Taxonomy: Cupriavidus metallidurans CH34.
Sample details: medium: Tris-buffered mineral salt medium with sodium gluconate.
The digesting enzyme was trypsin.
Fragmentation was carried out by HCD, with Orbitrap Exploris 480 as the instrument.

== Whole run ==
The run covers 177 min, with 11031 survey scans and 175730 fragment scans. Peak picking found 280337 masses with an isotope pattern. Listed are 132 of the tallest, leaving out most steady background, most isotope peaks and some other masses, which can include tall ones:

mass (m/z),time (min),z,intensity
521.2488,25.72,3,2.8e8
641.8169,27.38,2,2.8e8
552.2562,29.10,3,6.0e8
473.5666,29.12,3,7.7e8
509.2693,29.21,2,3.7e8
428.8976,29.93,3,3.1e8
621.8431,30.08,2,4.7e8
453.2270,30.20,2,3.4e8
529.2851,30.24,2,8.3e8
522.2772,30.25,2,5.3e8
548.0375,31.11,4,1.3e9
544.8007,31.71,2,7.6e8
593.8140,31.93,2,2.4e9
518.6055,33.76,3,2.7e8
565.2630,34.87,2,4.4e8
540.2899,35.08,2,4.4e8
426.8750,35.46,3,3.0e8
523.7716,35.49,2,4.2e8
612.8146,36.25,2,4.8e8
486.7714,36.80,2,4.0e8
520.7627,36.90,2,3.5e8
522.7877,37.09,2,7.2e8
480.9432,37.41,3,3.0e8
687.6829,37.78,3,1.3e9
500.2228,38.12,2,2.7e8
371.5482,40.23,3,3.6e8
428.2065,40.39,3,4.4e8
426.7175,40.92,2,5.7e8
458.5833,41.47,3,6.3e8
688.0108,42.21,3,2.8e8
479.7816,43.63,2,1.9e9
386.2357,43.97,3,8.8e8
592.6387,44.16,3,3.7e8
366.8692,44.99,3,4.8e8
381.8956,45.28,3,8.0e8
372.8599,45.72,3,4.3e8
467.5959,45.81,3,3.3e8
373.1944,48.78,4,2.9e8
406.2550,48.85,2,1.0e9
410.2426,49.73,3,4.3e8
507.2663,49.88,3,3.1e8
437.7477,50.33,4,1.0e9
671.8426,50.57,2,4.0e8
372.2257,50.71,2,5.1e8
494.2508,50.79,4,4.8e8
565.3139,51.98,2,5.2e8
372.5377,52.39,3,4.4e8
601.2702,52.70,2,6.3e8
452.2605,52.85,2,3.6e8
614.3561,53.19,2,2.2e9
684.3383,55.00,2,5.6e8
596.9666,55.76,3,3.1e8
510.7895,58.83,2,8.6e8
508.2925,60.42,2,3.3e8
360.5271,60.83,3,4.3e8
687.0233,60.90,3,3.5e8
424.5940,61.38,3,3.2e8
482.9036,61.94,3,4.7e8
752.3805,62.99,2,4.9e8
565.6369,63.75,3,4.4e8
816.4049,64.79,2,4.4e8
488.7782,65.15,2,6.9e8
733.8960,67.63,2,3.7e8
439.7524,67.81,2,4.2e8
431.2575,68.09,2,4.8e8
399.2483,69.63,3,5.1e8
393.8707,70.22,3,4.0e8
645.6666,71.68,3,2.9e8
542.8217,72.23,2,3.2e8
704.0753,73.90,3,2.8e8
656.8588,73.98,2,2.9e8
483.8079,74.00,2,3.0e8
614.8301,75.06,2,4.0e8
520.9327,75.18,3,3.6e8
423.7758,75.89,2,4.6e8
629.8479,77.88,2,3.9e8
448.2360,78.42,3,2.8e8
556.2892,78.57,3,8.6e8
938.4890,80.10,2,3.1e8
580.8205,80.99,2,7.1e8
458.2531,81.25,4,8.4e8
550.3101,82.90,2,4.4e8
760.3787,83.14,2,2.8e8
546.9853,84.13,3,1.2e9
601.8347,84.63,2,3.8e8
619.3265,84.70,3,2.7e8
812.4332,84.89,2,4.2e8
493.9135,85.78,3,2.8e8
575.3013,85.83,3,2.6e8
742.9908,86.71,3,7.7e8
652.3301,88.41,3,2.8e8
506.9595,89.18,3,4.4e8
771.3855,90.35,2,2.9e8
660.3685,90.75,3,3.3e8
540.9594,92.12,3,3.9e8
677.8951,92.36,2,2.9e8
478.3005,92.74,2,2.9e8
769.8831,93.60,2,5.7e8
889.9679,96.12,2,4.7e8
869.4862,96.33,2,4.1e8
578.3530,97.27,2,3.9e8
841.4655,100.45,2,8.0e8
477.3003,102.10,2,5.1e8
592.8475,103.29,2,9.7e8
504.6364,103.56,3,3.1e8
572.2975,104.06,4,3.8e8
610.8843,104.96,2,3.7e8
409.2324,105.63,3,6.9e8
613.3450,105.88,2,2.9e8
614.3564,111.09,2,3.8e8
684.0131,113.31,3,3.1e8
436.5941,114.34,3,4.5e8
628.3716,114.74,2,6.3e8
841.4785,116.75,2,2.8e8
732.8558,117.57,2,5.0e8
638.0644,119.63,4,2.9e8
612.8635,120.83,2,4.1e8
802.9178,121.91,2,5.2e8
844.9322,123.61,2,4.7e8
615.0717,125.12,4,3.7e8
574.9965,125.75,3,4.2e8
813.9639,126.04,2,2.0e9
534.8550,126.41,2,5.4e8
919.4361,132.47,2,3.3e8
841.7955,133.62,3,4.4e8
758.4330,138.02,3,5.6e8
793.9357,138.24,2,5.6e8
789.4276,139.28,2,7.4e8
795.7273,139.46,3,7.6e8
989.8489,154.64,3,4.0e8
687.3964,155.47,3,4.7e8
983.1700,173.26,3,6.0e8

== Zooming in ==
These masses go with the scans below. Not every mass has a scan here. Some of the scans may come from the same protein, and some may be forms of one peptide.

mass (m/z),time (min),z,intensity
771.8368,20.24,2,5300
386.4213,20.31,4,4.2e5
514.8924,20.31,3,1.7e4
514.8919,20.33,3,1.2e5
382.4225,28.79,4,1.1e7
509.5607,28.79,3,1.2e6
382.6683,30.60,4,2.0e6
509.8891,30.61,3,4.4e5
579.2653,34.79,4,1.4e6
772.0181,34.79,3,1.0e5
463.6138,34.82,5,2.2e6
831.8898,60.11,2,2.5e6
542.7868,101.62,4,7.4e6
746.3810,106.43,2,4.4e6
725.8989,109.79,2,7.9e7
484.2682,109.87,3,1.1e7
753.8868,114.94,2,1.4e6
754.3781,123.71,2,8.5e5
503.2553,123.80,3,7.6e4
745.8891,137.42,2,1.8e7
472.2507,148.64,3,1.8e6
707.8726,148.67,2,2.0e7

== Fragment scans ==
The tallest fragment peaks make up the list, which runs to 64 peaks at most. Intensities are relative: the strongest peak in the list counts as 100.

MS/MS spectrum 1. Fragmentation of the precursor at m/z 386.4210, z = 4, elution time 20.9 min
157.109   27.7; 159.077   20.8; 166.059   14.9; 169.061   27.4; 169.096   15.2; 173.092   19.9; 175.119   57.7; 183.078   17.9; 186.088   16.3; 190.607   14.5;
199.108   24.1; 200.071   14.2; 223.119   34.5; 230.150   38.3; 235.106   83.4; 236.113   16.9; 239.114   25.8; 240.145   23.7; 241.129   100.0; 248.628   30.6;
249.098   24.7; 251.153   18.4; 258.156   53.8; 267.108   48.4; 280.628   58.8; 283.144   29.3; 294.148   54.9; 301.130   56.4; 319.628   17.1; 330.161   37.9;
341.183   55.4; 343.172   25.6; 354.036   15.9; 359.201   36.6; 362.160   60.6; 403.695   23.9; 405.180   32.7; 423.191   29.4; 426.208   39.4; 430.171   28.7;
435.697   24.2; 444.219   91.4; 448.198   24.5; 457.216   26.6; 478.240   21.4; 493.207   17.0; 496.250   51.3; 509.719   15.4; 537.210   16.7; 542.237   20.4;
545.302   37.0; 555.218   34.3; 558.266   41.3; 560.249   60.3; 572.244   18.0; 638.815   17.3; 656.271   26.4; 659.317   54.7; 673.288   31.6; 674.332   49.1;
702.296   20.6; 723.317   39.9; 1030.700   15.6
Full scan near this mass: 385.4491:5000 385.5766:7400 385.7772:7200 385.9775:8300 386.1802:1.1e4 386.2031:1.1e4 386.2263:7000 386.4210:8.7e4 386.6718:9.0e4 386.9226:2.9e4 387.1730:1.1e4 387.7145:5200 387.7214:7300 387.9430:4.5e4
Likeliest peptide: TREGNDFYHEM[Oxidation]K
Chance of being right: 99%
Could also be: n/a
What each peak is: 294.148 (y2), 423.191 (y3), 560.249 (y4), 280.628 (y4 2+), 723.317 (y5), 362.160 (y5 2+), 435.697 (y6 2+), 493.207 (y7 2+), 258.156 (b2), 444.219 (b4), 558.266 (b5), 673.288 (b6), 230.150 (y2-CH4SO), 405.180 (y3-H2O), 496.250 (y4-CH4SO), 542.237 (y4-H2O), 248.628 (y4-CH4SO 2+), 659.317 (y5-CH4SO), 330.161 (y5-CH4SO 2+), 403.695 (y6-CH4SO 2+), 240.145 (b2-H2O), 241.129 (b2-NH3), 426.208 (b4-H2O), 359.201 (a3), 343.172 (internal REG), 430.171 (internal YHE), 448.198 (internal FYH), 457.216 (internal REGN)

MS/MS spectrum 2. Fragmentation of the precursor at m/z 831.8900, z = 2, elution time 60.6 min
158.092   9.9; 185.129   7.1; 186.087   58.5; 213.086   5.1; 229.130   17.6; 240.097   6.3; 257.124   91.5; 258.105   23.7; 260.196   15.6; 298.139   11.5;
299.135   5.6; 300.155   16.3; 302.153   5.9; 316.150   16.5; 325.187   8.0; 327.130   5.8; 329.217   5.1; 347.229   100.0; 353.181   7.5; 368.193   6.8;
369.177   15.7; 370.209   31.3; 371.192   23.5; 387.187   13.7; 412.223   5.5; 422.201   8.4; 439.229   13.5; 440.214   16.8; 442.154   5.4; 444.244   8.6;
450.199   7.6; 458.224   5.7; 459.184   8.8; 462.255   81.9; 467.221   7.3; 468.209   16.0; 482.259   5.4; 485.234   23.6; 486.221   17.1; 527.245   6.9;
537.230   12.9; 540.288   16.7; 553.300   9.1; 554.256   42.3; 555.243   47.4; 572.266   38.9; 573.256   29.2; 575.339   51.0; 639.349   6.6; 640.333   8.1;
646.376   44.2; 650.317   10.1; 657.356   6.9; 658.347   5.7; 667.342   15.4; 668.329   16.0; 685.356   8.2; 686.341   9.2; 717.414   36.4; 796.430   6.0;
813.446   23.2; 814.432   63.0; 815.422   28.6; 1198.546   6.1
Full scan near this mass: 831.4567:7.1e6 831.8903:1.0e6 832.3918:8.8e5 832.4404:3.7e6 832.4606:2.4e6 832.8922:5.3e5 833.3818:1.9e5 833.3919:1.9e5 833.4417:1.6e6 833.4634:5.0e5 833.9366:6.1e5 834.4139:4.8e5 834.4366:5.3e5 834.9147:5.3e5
Likeliest peptide: VAMVFGQM[Oxidation]NEPPGNR
Chance of being right: 60%
Could also be: n/a
What each peak is: 540.288 (y5), 302.153 (b3), 158.092 (y1-NH3)

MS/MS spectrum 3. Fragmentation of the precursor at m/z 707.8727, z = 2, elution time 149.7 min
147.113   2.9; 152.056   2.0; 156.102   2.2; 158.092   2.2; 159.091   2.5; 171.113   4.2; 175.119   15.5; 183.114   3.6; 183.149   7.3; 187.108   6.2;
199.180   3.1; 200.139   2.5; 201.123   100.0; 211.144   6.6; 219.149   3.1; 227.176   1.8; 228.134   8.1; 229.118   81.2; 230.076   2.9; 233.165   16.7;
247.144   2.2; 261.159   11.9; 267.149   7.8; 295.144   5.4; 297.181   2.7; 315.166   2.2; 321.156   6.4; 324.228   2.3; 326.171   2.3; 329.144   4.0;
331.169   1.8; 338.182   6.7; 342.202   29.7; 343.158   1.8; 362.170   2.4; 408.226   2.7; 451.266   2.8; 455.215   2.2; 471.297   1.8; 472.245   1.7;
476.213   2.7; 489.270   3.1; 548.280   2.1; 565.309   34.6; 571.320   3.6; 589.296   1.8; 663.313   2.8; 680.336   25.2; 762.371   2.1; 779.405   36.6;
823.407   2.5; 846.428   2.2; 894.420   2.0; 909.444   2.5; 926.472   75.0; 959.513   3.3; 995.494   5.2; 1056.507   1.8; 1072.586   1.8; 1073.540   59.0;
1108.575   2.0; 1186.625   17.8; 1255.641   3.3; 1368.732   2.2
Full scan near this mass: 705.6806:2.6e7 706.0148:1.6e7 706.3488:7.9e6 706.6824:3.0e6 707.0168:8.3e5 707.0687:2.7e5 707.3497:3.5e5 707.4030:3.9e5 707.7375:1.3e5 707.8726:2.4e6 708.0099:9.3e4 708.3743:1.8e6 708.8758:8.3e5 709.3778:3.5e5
Likeliest peptide: DILFFVDNIYR
Chance of being right: 99%
Could also be: n/a
What each peak is: 175.119 (y1), 338.182 (y2), 451.266 (y3), 565.309 (y4), 680.336 (y5), 779.405 (y6), 926.472 (y7), 1073.540 (y8), 1186.625 (y9), 229.118 (b2), 342.202 (b3), 489.270 (b4), 158.092 (y1-NH3), 321.156 (y2-NH3), 548.280 (y4-NH3), 663.313 (y5-NH3), 762.371 (y6-NH3), 909.444 (y7-NH3), 1056.507 (y8-NH3), 201.123 (a2), 199.180 (internal IL-CO), 219.149 (internal FV-CO), 227.176 (internal IL), 230.076 (internal DN), 233.165 (internal LF-CO), 247.144 (internal FV), 261.159 (internal LF), 267.149 (internal FF-CO), 295.144 (internal FF), 329.144 (internal VDN), 362.170 (internal FVD), 408.226 (internal LFF), 476.213 (internal FVDN)
Looks chimeric with: LGGLSLPIIFITAHDVPEAR/3 at m/z 707.07, with 171.113 (b2), 228.134 (b3), 571.320 (y5), 823.407 (y7), 995.494 (y9), 1108.575 (y10), 1255.641 (y11), 1368.732 (y12)

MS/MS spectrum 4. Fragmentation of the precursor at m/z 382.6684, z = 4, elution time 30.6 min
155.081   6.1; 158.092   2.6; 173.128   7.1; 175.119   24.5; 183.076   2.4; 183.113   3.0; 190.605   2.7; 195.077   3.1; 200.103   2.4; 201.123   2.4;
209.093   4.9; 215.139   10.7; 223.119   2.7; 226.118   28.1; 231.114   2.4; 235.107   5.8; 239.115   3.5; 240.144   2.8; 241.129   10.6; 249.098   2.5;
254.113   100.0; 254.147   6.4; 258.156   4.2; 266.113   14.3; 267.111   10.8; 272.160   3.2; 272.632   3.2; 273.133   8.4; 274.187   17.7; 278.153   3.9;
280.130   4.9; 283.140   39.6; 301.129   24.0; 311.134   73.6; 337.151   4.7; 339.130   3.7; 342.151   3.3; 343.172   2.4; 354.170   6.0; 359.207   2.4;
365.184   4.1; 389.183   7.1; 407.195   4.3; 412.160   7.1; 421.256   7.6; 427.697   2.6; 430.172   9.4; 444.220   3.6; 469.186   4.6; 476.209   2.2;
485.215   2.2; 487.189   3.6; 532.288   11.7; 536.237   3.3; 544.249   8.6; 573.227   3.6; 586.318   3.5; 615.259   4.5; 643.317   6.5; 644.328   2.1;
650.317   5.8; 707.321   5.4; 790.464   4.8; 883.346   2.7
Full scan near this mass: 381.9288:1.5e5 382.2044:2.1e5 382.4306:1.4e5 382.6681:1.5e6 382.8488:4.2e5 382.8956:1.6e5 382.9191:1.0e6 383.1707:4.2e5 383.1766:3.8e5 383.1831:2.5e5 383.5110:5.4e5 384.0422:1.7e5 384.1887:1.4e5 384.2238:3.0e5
Likeliest peptide: TREGN[Deamidated]DFYHEMK
Chance of being right: 90%
Could also be: n/a
What each peak is: 278.153 (y2), 407.195 (y3), 544.249 (y4), 272.632 (y4 2+), 707.321 (y5), 354.170 (y5 2+), 427.697 (y6 2+), 485.215 (y7 2+), 476.209 (y11 3+), 258.156 (b2), 444.220 (b4), 280.130 (b5 2+), 389.183 (y3-H2O), 240.144 (b2-H2O), 241.129 (b2-NH3), 359.207 (a3)

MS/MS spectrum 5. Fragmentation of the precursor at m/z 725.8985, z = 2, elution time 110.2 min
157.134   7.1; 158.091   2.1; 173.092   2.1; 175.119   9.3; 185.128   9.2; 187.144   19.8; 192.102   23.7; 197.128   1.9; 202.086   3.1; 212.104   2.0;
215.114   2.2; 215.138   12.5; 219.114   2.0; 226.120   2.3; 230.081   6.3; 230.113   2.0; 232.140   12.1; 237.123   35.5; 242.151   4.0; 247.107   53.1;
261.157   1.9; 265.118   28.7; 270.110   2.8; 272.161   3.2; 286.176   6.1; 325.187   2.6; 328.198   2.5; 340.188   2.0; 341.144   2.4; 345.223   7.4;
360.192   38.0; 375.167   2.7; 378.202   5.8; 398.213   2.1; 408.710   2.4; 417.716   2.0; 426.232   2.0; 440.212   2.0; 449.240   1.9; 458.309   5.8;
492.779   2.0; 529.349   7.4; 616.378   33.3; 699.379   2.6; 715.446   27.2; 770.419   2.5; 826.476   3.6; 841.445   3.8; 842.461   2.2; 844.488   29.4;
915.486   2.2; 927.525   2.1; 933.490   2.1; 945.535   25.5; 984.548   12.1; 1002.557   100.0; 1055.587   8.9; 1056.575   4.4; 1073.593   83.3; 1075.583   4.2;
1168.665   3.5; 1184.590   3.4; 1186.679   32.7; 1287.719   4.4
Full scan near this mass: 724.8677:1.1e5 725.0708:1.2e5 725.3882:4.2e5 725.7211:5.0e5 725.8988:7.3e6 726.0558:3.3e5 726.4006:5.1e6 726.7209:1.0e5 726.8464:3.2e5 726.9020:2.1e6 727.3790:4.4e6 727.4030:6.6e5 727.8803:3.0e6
Likeliest peptide: YTLAGTEVSALLGR
Chance of being right: 99%
Could also be: n/a
What each peak is: 175.119 (y1), 232.140 (y2), 345.223 (y3), 458.309 (y4), 529.349 (y5), 616.378 (y6), 715.446 (y7), 844.488 (y8), 945.535 (y9), 1002.557 (y10), 1073.593 (y11), 1186.679 (y12), 1287.719 (y13), 265.118 (b2), 378.202 (b3), 449.240 (b4), 158.091 (y1-NH3), 215.114 (y2-NH3), 328.198 (y3-NH3), 826.476 (y8-H2O), 927.525 (y9-H2O), 984.548 (y10-H2O), 492.779 (y10-H2O 2+), 1055.587 (y11-H2O), 1056.575 (y11-NH3), 1168.665 (y12-H2O), 247.107 (b2-H2O), 360.192 (b3-H2O), 237.123 (a2), 157.134 (internal LA-CO), 185.128 (internal LA), 187.144 (internal TL-CO), 197.128 (internal TL-H2O), 212.104 (internal AGT-H2O), 215.138 (internal TL), 230.113 (internal AGT), 242.151 (internal LAG), 272.161 (internal SAL), 286.176 (internal TLA)

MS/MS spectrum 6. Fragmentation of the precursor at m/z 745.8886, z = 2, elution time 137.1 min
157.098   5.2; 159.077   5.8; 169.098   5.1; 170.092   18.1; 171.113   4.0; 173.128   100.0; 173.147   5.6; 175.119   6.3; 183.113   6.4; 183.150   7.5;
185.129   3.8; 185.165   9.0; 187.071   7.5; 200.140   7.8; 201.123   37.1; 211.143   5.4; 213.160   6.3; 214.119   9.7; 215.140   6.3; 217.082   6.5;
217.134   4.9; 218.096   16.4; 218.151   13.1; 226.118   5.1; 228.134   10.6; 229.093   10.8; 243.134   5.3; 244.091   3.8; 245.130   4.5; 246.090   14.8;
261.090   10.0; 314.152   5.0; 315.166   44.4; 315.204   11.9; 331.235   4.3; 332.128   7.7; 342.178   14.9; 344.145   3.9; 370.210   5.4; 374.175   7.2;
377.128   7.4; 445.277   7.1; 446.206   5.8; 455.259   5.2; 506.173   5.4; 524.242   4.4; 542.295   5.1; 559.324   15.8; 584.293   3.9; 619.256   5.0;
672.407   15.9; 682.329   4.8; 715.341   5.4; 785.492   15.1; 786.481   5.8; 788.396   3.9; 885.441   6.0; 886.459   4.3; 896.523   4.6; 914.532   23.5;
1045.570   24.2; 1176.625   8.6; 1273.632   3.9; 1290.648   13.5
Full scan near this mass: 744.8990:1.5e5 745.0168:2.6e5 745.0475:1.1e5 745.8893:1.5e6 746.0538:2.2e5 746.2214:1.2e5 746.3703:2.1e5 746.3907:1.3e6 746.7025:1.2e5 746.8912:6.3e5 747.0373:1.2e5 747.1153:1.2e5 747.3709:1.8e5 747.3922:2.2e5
Likeliest peptide: TVNMMELINNIAK
Chance of being right: 99%
Could also be: n/a
What each peak is: 218.151 (y2), 331.235 (y3), 445.277 (y4), 559.324 (y5), 672.407 (y6), 785.492 (y7), 914.532 (y8), 1045.570 (y9), 1176.625 (y10), 1290.648 (y11), 201.123 (b2), 315.166 (b3), 446.206 (b4), 1273.632 (b11), 200.140 (y2-H2O), 542.295 (y5-NH3), 896.523 (y8-H2O), 183.113 (b2-H2O), 173.128 (a2), 185.129 (internal IA), 214.119 (internal VN), 215.140 (internal EL-CO), 218.096 (internal NM-CO), 228.134 (internal IN), 229.093 (internal NN), 243.134 (internal EL), 246.090 (internal NM), 261.090 (internal ME), 342.178 (internal INN), 374.175 (internal MEL), 455.259 (internal LINN), 506.173 (internal NMME)

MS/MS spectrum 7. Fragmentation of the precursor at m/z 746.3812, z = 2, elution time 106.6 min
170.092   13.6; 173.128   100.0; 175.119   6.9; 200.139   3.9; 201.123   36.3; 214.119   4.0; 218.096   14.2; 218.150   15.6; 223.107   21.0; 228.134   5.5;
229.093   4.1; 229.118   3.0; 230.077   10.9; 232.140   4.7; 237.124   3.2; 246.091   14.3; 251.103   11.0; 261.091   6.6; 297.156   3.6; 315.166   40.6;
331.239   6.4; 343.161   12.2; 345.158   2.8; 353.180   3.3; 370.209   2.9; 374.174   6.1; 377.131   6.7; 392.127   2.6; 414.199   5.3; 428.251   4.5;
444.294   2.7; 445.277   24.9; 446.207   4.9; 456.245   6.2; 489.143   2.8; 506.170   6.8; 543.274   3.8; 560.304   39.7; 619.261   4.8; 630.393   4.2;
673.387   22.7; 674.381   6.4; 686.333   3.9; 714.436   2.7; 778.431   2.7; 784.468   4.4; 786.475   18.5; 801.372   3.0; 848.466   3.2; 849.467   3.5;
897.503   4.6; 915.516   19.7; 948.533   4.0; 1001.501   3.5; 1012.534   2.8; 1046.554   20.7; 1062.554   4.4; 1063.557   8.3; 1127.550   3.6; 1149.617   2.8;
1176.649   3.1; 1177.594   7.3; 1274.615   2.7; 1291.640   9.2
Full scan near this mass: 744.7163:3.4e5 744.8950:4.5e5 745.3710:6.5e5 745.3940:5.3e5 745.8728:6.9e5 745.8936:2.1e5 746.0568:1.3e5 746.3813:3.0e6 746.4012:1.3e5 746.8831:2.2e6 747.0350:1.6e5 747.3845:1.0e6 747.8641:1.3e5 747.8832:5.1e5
Relative to scan 6, the neutral mass is about 0.99 Da heavier. Recurring here: that scan's b2, b3, b4, y2 and y4. Shifted by that mass: that scan's b11 to 1274.615, y5 to 560.304, y6 to 673.387, y7 to 786.475, y8 to 915.516.
Likeliest peptide: TVNMMELIN[Deamidated]NIAK
Chance of being right: 98%
Could also be: n/a
What each peak is: 218.150 (y2), 445.277 (y4), 560.304 (y5), 673.387 (y6), 786.475 (y7), 915.516 (y8), 1046.554 (y9), 1177.594 (y10), 1291.640 (y11), 201.123 (b2), 315.166 (b3), 446.207 (b4), 1274.615 (b11), 200.139 (y2-H2O), 428.251 (y4-NH3), 543.274 (y5-NH3), 897.503 (y8-H2O), 297.156 (b3-H2O), 173.128 (a2), 214.119 (internal VN), 218.096 (internal NM-CO), 228.134 (internal NI), 229.118 (internal IN[Deamidated]), 230.077 (internal N[Deamidated]N), 246.091 (internal NM), 261.091 (internal ME), 343.161 (internal IN[Deamidated]N), 345.158 (internal VNM), 374.174 (internal MEL), 377.131 (internal NMM), 414.199 (internal N[Deamidated]NIA), 456.245 (internal LIN[Deamidated]N), 506.170 (internal NMME)

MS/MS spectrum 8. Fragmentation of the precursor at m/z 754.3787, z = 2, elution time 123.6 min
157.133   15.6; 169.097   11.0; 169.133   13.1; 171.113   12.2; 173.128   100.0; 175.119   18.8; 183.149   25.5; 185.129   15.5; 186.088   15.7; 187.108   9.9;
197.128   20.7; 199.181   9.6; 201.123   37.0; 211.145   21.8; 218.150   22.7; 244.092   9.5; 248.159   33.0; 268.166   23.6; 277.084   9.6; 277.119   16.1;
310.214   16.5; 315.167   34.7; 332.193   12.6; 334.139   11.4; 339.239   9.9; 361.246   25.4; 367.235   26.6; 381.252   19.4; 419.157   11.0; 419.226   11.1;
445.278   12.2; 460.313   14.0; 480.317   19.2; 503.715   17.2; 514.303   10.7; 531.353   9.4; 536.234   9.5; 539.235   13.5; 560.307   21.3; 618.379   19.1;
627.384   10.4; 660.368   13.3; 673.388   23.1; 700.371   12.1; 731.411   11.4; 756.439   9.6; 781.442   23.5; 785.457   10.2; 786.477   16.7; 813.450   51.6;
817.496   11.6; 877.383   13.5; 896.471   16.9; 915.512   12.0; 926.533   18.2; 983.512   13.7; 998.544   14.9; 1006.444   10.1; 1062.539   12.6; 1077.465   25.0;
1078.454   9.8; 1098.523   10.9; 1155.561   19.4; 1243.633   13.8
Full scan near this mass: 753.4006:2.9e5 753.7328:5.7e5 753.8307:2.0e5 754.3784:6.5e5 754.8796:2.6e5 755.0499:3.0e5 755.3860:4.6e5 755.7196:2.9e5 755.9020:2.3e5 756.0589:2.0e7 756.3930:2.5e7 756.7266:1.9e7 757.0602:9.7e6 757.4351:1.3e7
Relative to scan 7, the neutral mass is about 15.99 Da heavier. Recurring here: scan 7's b2, b3, y2, y4, y5, y6, y7 and y8. Shifted by that mass: scan 7's y9 to 1062.539.
Likeliest peptide: TVNMM[Oxidation]ELIN[Deamidated]NIAK
Chance of being right: 90%
Could also be: n/a
What each peak is: 218.150 (y2), 445.278 (y4), 560.307 (y5), 673.388 (y6), 786.477 (y7), 915.512 (y8), 1062.539 (y9), 201.123 (b2), 315.167 (b3), 1243.633 (y11-CH4SO), 173.128 (a2)

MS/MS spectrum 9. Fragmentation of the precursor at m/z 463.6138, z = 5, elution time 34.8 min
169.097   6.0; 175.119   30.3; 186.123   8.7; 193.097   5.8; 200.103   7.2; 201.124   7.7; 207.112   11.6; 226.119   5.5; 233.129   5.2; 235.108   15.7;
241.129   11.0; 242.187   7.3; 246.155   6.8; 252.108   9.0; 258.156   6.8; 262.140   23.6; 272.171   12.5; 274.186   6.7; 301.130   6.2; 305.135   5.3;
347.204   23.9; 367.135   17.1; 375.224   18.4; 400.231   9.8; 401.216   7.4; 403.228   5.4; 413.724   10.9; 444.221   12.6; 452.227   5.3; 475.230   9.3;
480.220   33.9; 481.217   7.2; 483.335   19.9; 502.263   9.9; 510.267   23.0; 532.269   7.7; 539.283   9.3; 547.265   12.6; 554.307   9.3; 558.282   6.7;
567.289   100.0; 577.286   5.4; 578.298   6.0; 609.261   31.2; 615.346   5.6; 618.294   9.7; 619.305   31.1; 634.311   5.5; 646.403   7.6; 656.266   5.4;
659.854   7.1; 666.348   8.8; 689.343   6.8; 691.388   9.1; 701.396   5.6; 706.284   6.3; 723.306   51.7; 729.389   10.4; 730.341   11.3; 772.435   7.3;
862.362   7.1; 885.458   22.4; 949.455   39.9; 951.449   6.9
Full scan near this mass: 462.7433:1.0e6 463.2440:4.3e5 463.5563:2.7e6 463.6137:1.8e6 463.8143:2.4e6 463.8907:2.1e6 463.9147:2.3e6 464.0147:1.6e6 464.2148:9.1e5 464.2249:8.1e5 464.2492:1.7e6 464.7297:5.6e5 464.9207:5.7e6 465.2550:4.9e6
Likeliest peptide: TREGNDFYHEM[Oxidation]KDSNVLDK
Chance of being right: 90%
Could also be: n/a
What each peak is: 262.140 (y2), 375.224 (y3), 258.156 (b2), 444.221 (b4), 241.129 (b2-NH3), 656.266 (b6-NH3)
Looks chimeric with: HNDLENVGYTAR/3 at m/z 463.56, with 175.119 (y1), 246.155 (y2), 252.108 (b2), 347.204 (y3), 367.135 (b3), 480.220 (b4), 510.267 (y4), 567.289 (y5), 609.261 (b5), 723.306 (b6)

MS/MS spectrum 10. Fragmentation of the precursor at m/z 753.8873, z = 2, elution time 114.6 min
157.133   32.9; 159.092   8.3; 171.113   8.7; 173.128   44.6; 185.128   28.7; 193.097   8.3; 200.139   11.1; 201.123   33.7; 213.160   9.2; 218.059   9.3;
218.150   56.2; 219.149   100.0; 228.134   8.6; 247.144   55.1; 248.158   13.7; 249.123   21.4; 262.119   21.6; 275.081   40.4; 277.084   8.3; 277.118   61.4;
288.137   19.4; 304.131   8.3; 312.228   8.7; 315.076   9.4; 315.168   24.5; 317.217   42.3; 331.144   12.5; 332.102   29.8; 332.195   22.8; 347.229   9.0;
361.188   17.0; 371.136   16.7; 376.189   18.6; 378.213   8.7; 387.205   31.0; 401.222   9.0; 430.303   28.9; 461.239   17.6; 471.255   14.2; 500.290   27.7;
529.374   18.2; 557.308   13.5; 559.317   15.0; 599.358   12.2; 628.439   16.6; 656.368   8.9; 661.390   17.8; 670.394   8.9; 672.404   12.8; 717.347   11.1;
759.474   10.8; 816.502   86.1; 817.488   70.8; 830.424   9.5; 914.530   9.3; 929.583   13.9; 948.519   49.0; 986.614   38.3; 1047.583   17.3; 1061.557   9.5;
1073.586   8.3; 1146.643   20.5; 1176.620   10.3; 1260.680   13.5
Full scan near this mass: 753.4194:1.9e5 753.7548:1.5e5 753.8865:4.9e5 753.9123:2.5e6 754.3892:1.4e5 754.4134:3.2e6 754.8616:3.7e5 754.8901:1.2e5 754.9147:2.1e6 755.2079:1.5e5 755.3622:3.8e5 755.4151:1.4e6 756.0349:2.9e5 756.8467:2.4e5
Against scan 8, the neutral mass is about 0.98 Da lighter. Recurring here: scan 8's b2, b3 and y2. Shifted by that mass: scan 8's y5 to 559.317, y6 to 672.404, y8 to 914.530, y9 to 1061.557.
Likeliest peptide: TVNMM[Oxidation]ELINNIAK
Chance of being right: 80%
Could also be: TVNM[Oxidation]MELINNIAK, probability 5%
Too few site-determining ions to place the modification firmly.
What each peak is for the leading candidate: 218.150 (y2), 559.317 (y5), 672.404 (y6), 914.530 (y8), 1061.557 (y9), 201.123 (b2), 315.168 (b3), 200.139 (y2-H2O), 173.128 (a2)
Looks chimeric with: VFNC[Carbamidomethyl]GIGMVVIVAK/2 at m/z 753.91, with 247.144 (b2), 317.217 (y3), 361.188 (b3), 430.303 (y4), 628.439 (y6), 759.474 (y7), 816.502 (y8), 929.583 (y9), 1146.643 (y11), 1260.680 (y12)

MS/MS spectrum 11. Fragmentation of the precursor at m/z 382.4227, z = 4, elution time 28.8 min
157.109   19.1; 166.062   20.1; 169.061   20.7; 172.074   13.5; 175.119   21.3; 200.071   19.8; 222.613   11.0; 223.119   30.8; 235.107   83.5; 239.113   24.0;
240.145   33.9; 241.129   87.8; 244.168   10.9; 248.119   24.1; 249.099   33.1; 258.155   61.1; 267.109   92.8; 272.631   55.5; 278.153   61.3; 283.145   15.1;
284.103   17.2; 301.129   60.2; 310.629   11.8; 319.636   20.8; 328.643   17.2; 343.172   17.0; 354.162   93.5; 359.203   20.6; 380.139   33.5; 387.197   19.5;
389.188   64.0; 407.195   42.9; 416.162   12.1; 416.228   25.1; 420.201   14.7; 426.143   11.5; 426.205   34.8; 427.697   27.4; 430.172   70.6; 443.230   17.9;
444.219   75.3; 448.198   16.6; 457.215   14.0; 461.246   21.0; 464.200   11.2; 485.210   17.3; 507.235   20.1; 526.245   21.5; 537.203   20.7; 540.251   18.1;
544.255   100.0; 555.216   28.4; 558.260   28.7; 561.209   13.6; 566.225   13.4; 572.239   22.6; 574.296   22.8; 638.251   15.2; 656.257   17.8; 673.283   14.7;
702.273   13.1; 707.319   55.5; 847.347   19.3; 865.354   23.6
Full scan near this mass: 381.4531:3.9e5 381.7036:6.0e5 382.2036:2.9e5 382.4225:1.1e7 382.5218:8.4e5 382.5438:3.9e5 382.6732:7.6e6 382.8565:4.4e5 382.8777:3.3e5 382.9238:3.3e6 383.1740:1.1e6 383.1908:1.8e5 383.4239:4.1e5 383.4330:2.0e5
Against scan 4, the neutral mass is about 0.98 Da lighter. Recurring here: scan 4's y2, y3, y4, y4 2+, y5, y5 2+, y6 2+ and y7 2+.
Likeliest peptide: TREGNDFYHEMK
Chance of being right: 99%
Could also be: n/a
What each peak is: 278.153 (y2), 407.195 (y3), 544.255 (y4), 272.631 (y4 2+), 707.319 (y5), 354.162 (y5 2+), 427.697 (y6 2+), 485.210 (y7 2+), 258.155 (b2), 387.197 (b3), 444.219 (b4), 222.613 (b4 2+), 558.260 (b5), 673.283 (b6), 389.188 (y3-H2O), 526.245 (y4-H2O), 240.145 (b2-H2O), 241.129 (b2-NH3), 426.205 (b4-H2O), 540.251 (b5-H2O), 656.257 (b6-NH3), 359.203 (a3), 416.228 (a4), 239.113 (internal HE-CO), 249.099 (internal HE-H2O), 267.109 (internal HE), 301.129 (internal YH), 343.172 (internal REG), 430.172 (internal YHE), 448.198 (internal FYH), 457.215 (internal REGN), 561.209 (internal YHEM)

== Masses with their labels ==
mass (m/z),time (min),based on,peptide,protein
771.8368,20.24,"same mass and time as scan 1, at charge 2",TREGNDFYHEM[Oxidation]K,atpD
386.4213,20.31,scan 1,TREGNDFYHEM[Oxidation]K,atpD
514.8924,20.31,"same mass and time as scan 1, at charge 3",TREGNDFYHEM[Oxidation]K,atpD
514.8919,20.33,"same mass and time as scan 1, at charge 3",TREGNDFYHEM[Oxidation]K,atpD
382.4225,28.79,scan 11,TREGNDFYHEMK,atpD
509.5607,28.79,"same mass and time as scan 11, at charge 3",TREGNDFYHEMK,atpD
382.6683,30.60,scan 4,TREGN[Deamidated]DFYHEMK,atpD
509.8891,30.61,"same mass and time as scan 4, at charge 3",TREGN[Deamidated]DFYHEMK,atpD
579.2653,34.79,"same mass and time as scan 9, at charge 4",TREGNDFYHEM[Oxidation]KDSNVLDK,atpD
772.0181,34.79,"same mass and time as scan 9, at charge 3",TREGNDFYHEM[Oxidation]KDSNVLDK,atpD
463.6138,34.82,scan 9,TREGNDFYHEM[Oxidation]KDSNVLDK,atpD
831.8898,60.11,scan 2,VAMVFGQM[Oxidation]NEPPGNR (uncertain),"atpD, if the peptide is right"
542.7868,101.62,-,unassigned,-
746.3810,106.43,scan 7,TVNMMELIN[Deamidated]NIAK,atpD
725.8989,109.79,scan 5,YTLAGTEVSALLGR,atpD
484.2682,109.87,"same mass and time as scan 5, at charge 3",YTLAGTEVSALLGR,atpD
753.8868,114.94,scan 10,TVNMM[Oxidation]ELINNIAK (site uncertain),atpD
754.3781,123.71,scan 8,TVNMM[Oxidation]ELIN[Deamidated]NIAK,atpD
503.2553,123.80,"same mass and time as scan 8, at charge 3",TVNMM[Oxidation]ELIN[Deamidated]NIAK,atpD
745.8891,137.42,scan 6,TVNMMELINNIAK,atpD
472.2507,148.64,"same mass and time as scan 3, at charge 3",DILFFVDNIYR,atpD
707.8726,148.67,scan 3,DILFFVDNIYR,atpD

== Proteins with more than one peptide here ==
- Scans 1, 3, 4, 5, 6, 7, 8, 9, 10 and 11: 5 peptides of ATP synthase subunit beta (atpD, Q1LHL0). These scans cover residues 163-175, 190-208 and 243-267 of its 467 residues. Scan 2 may belong here too.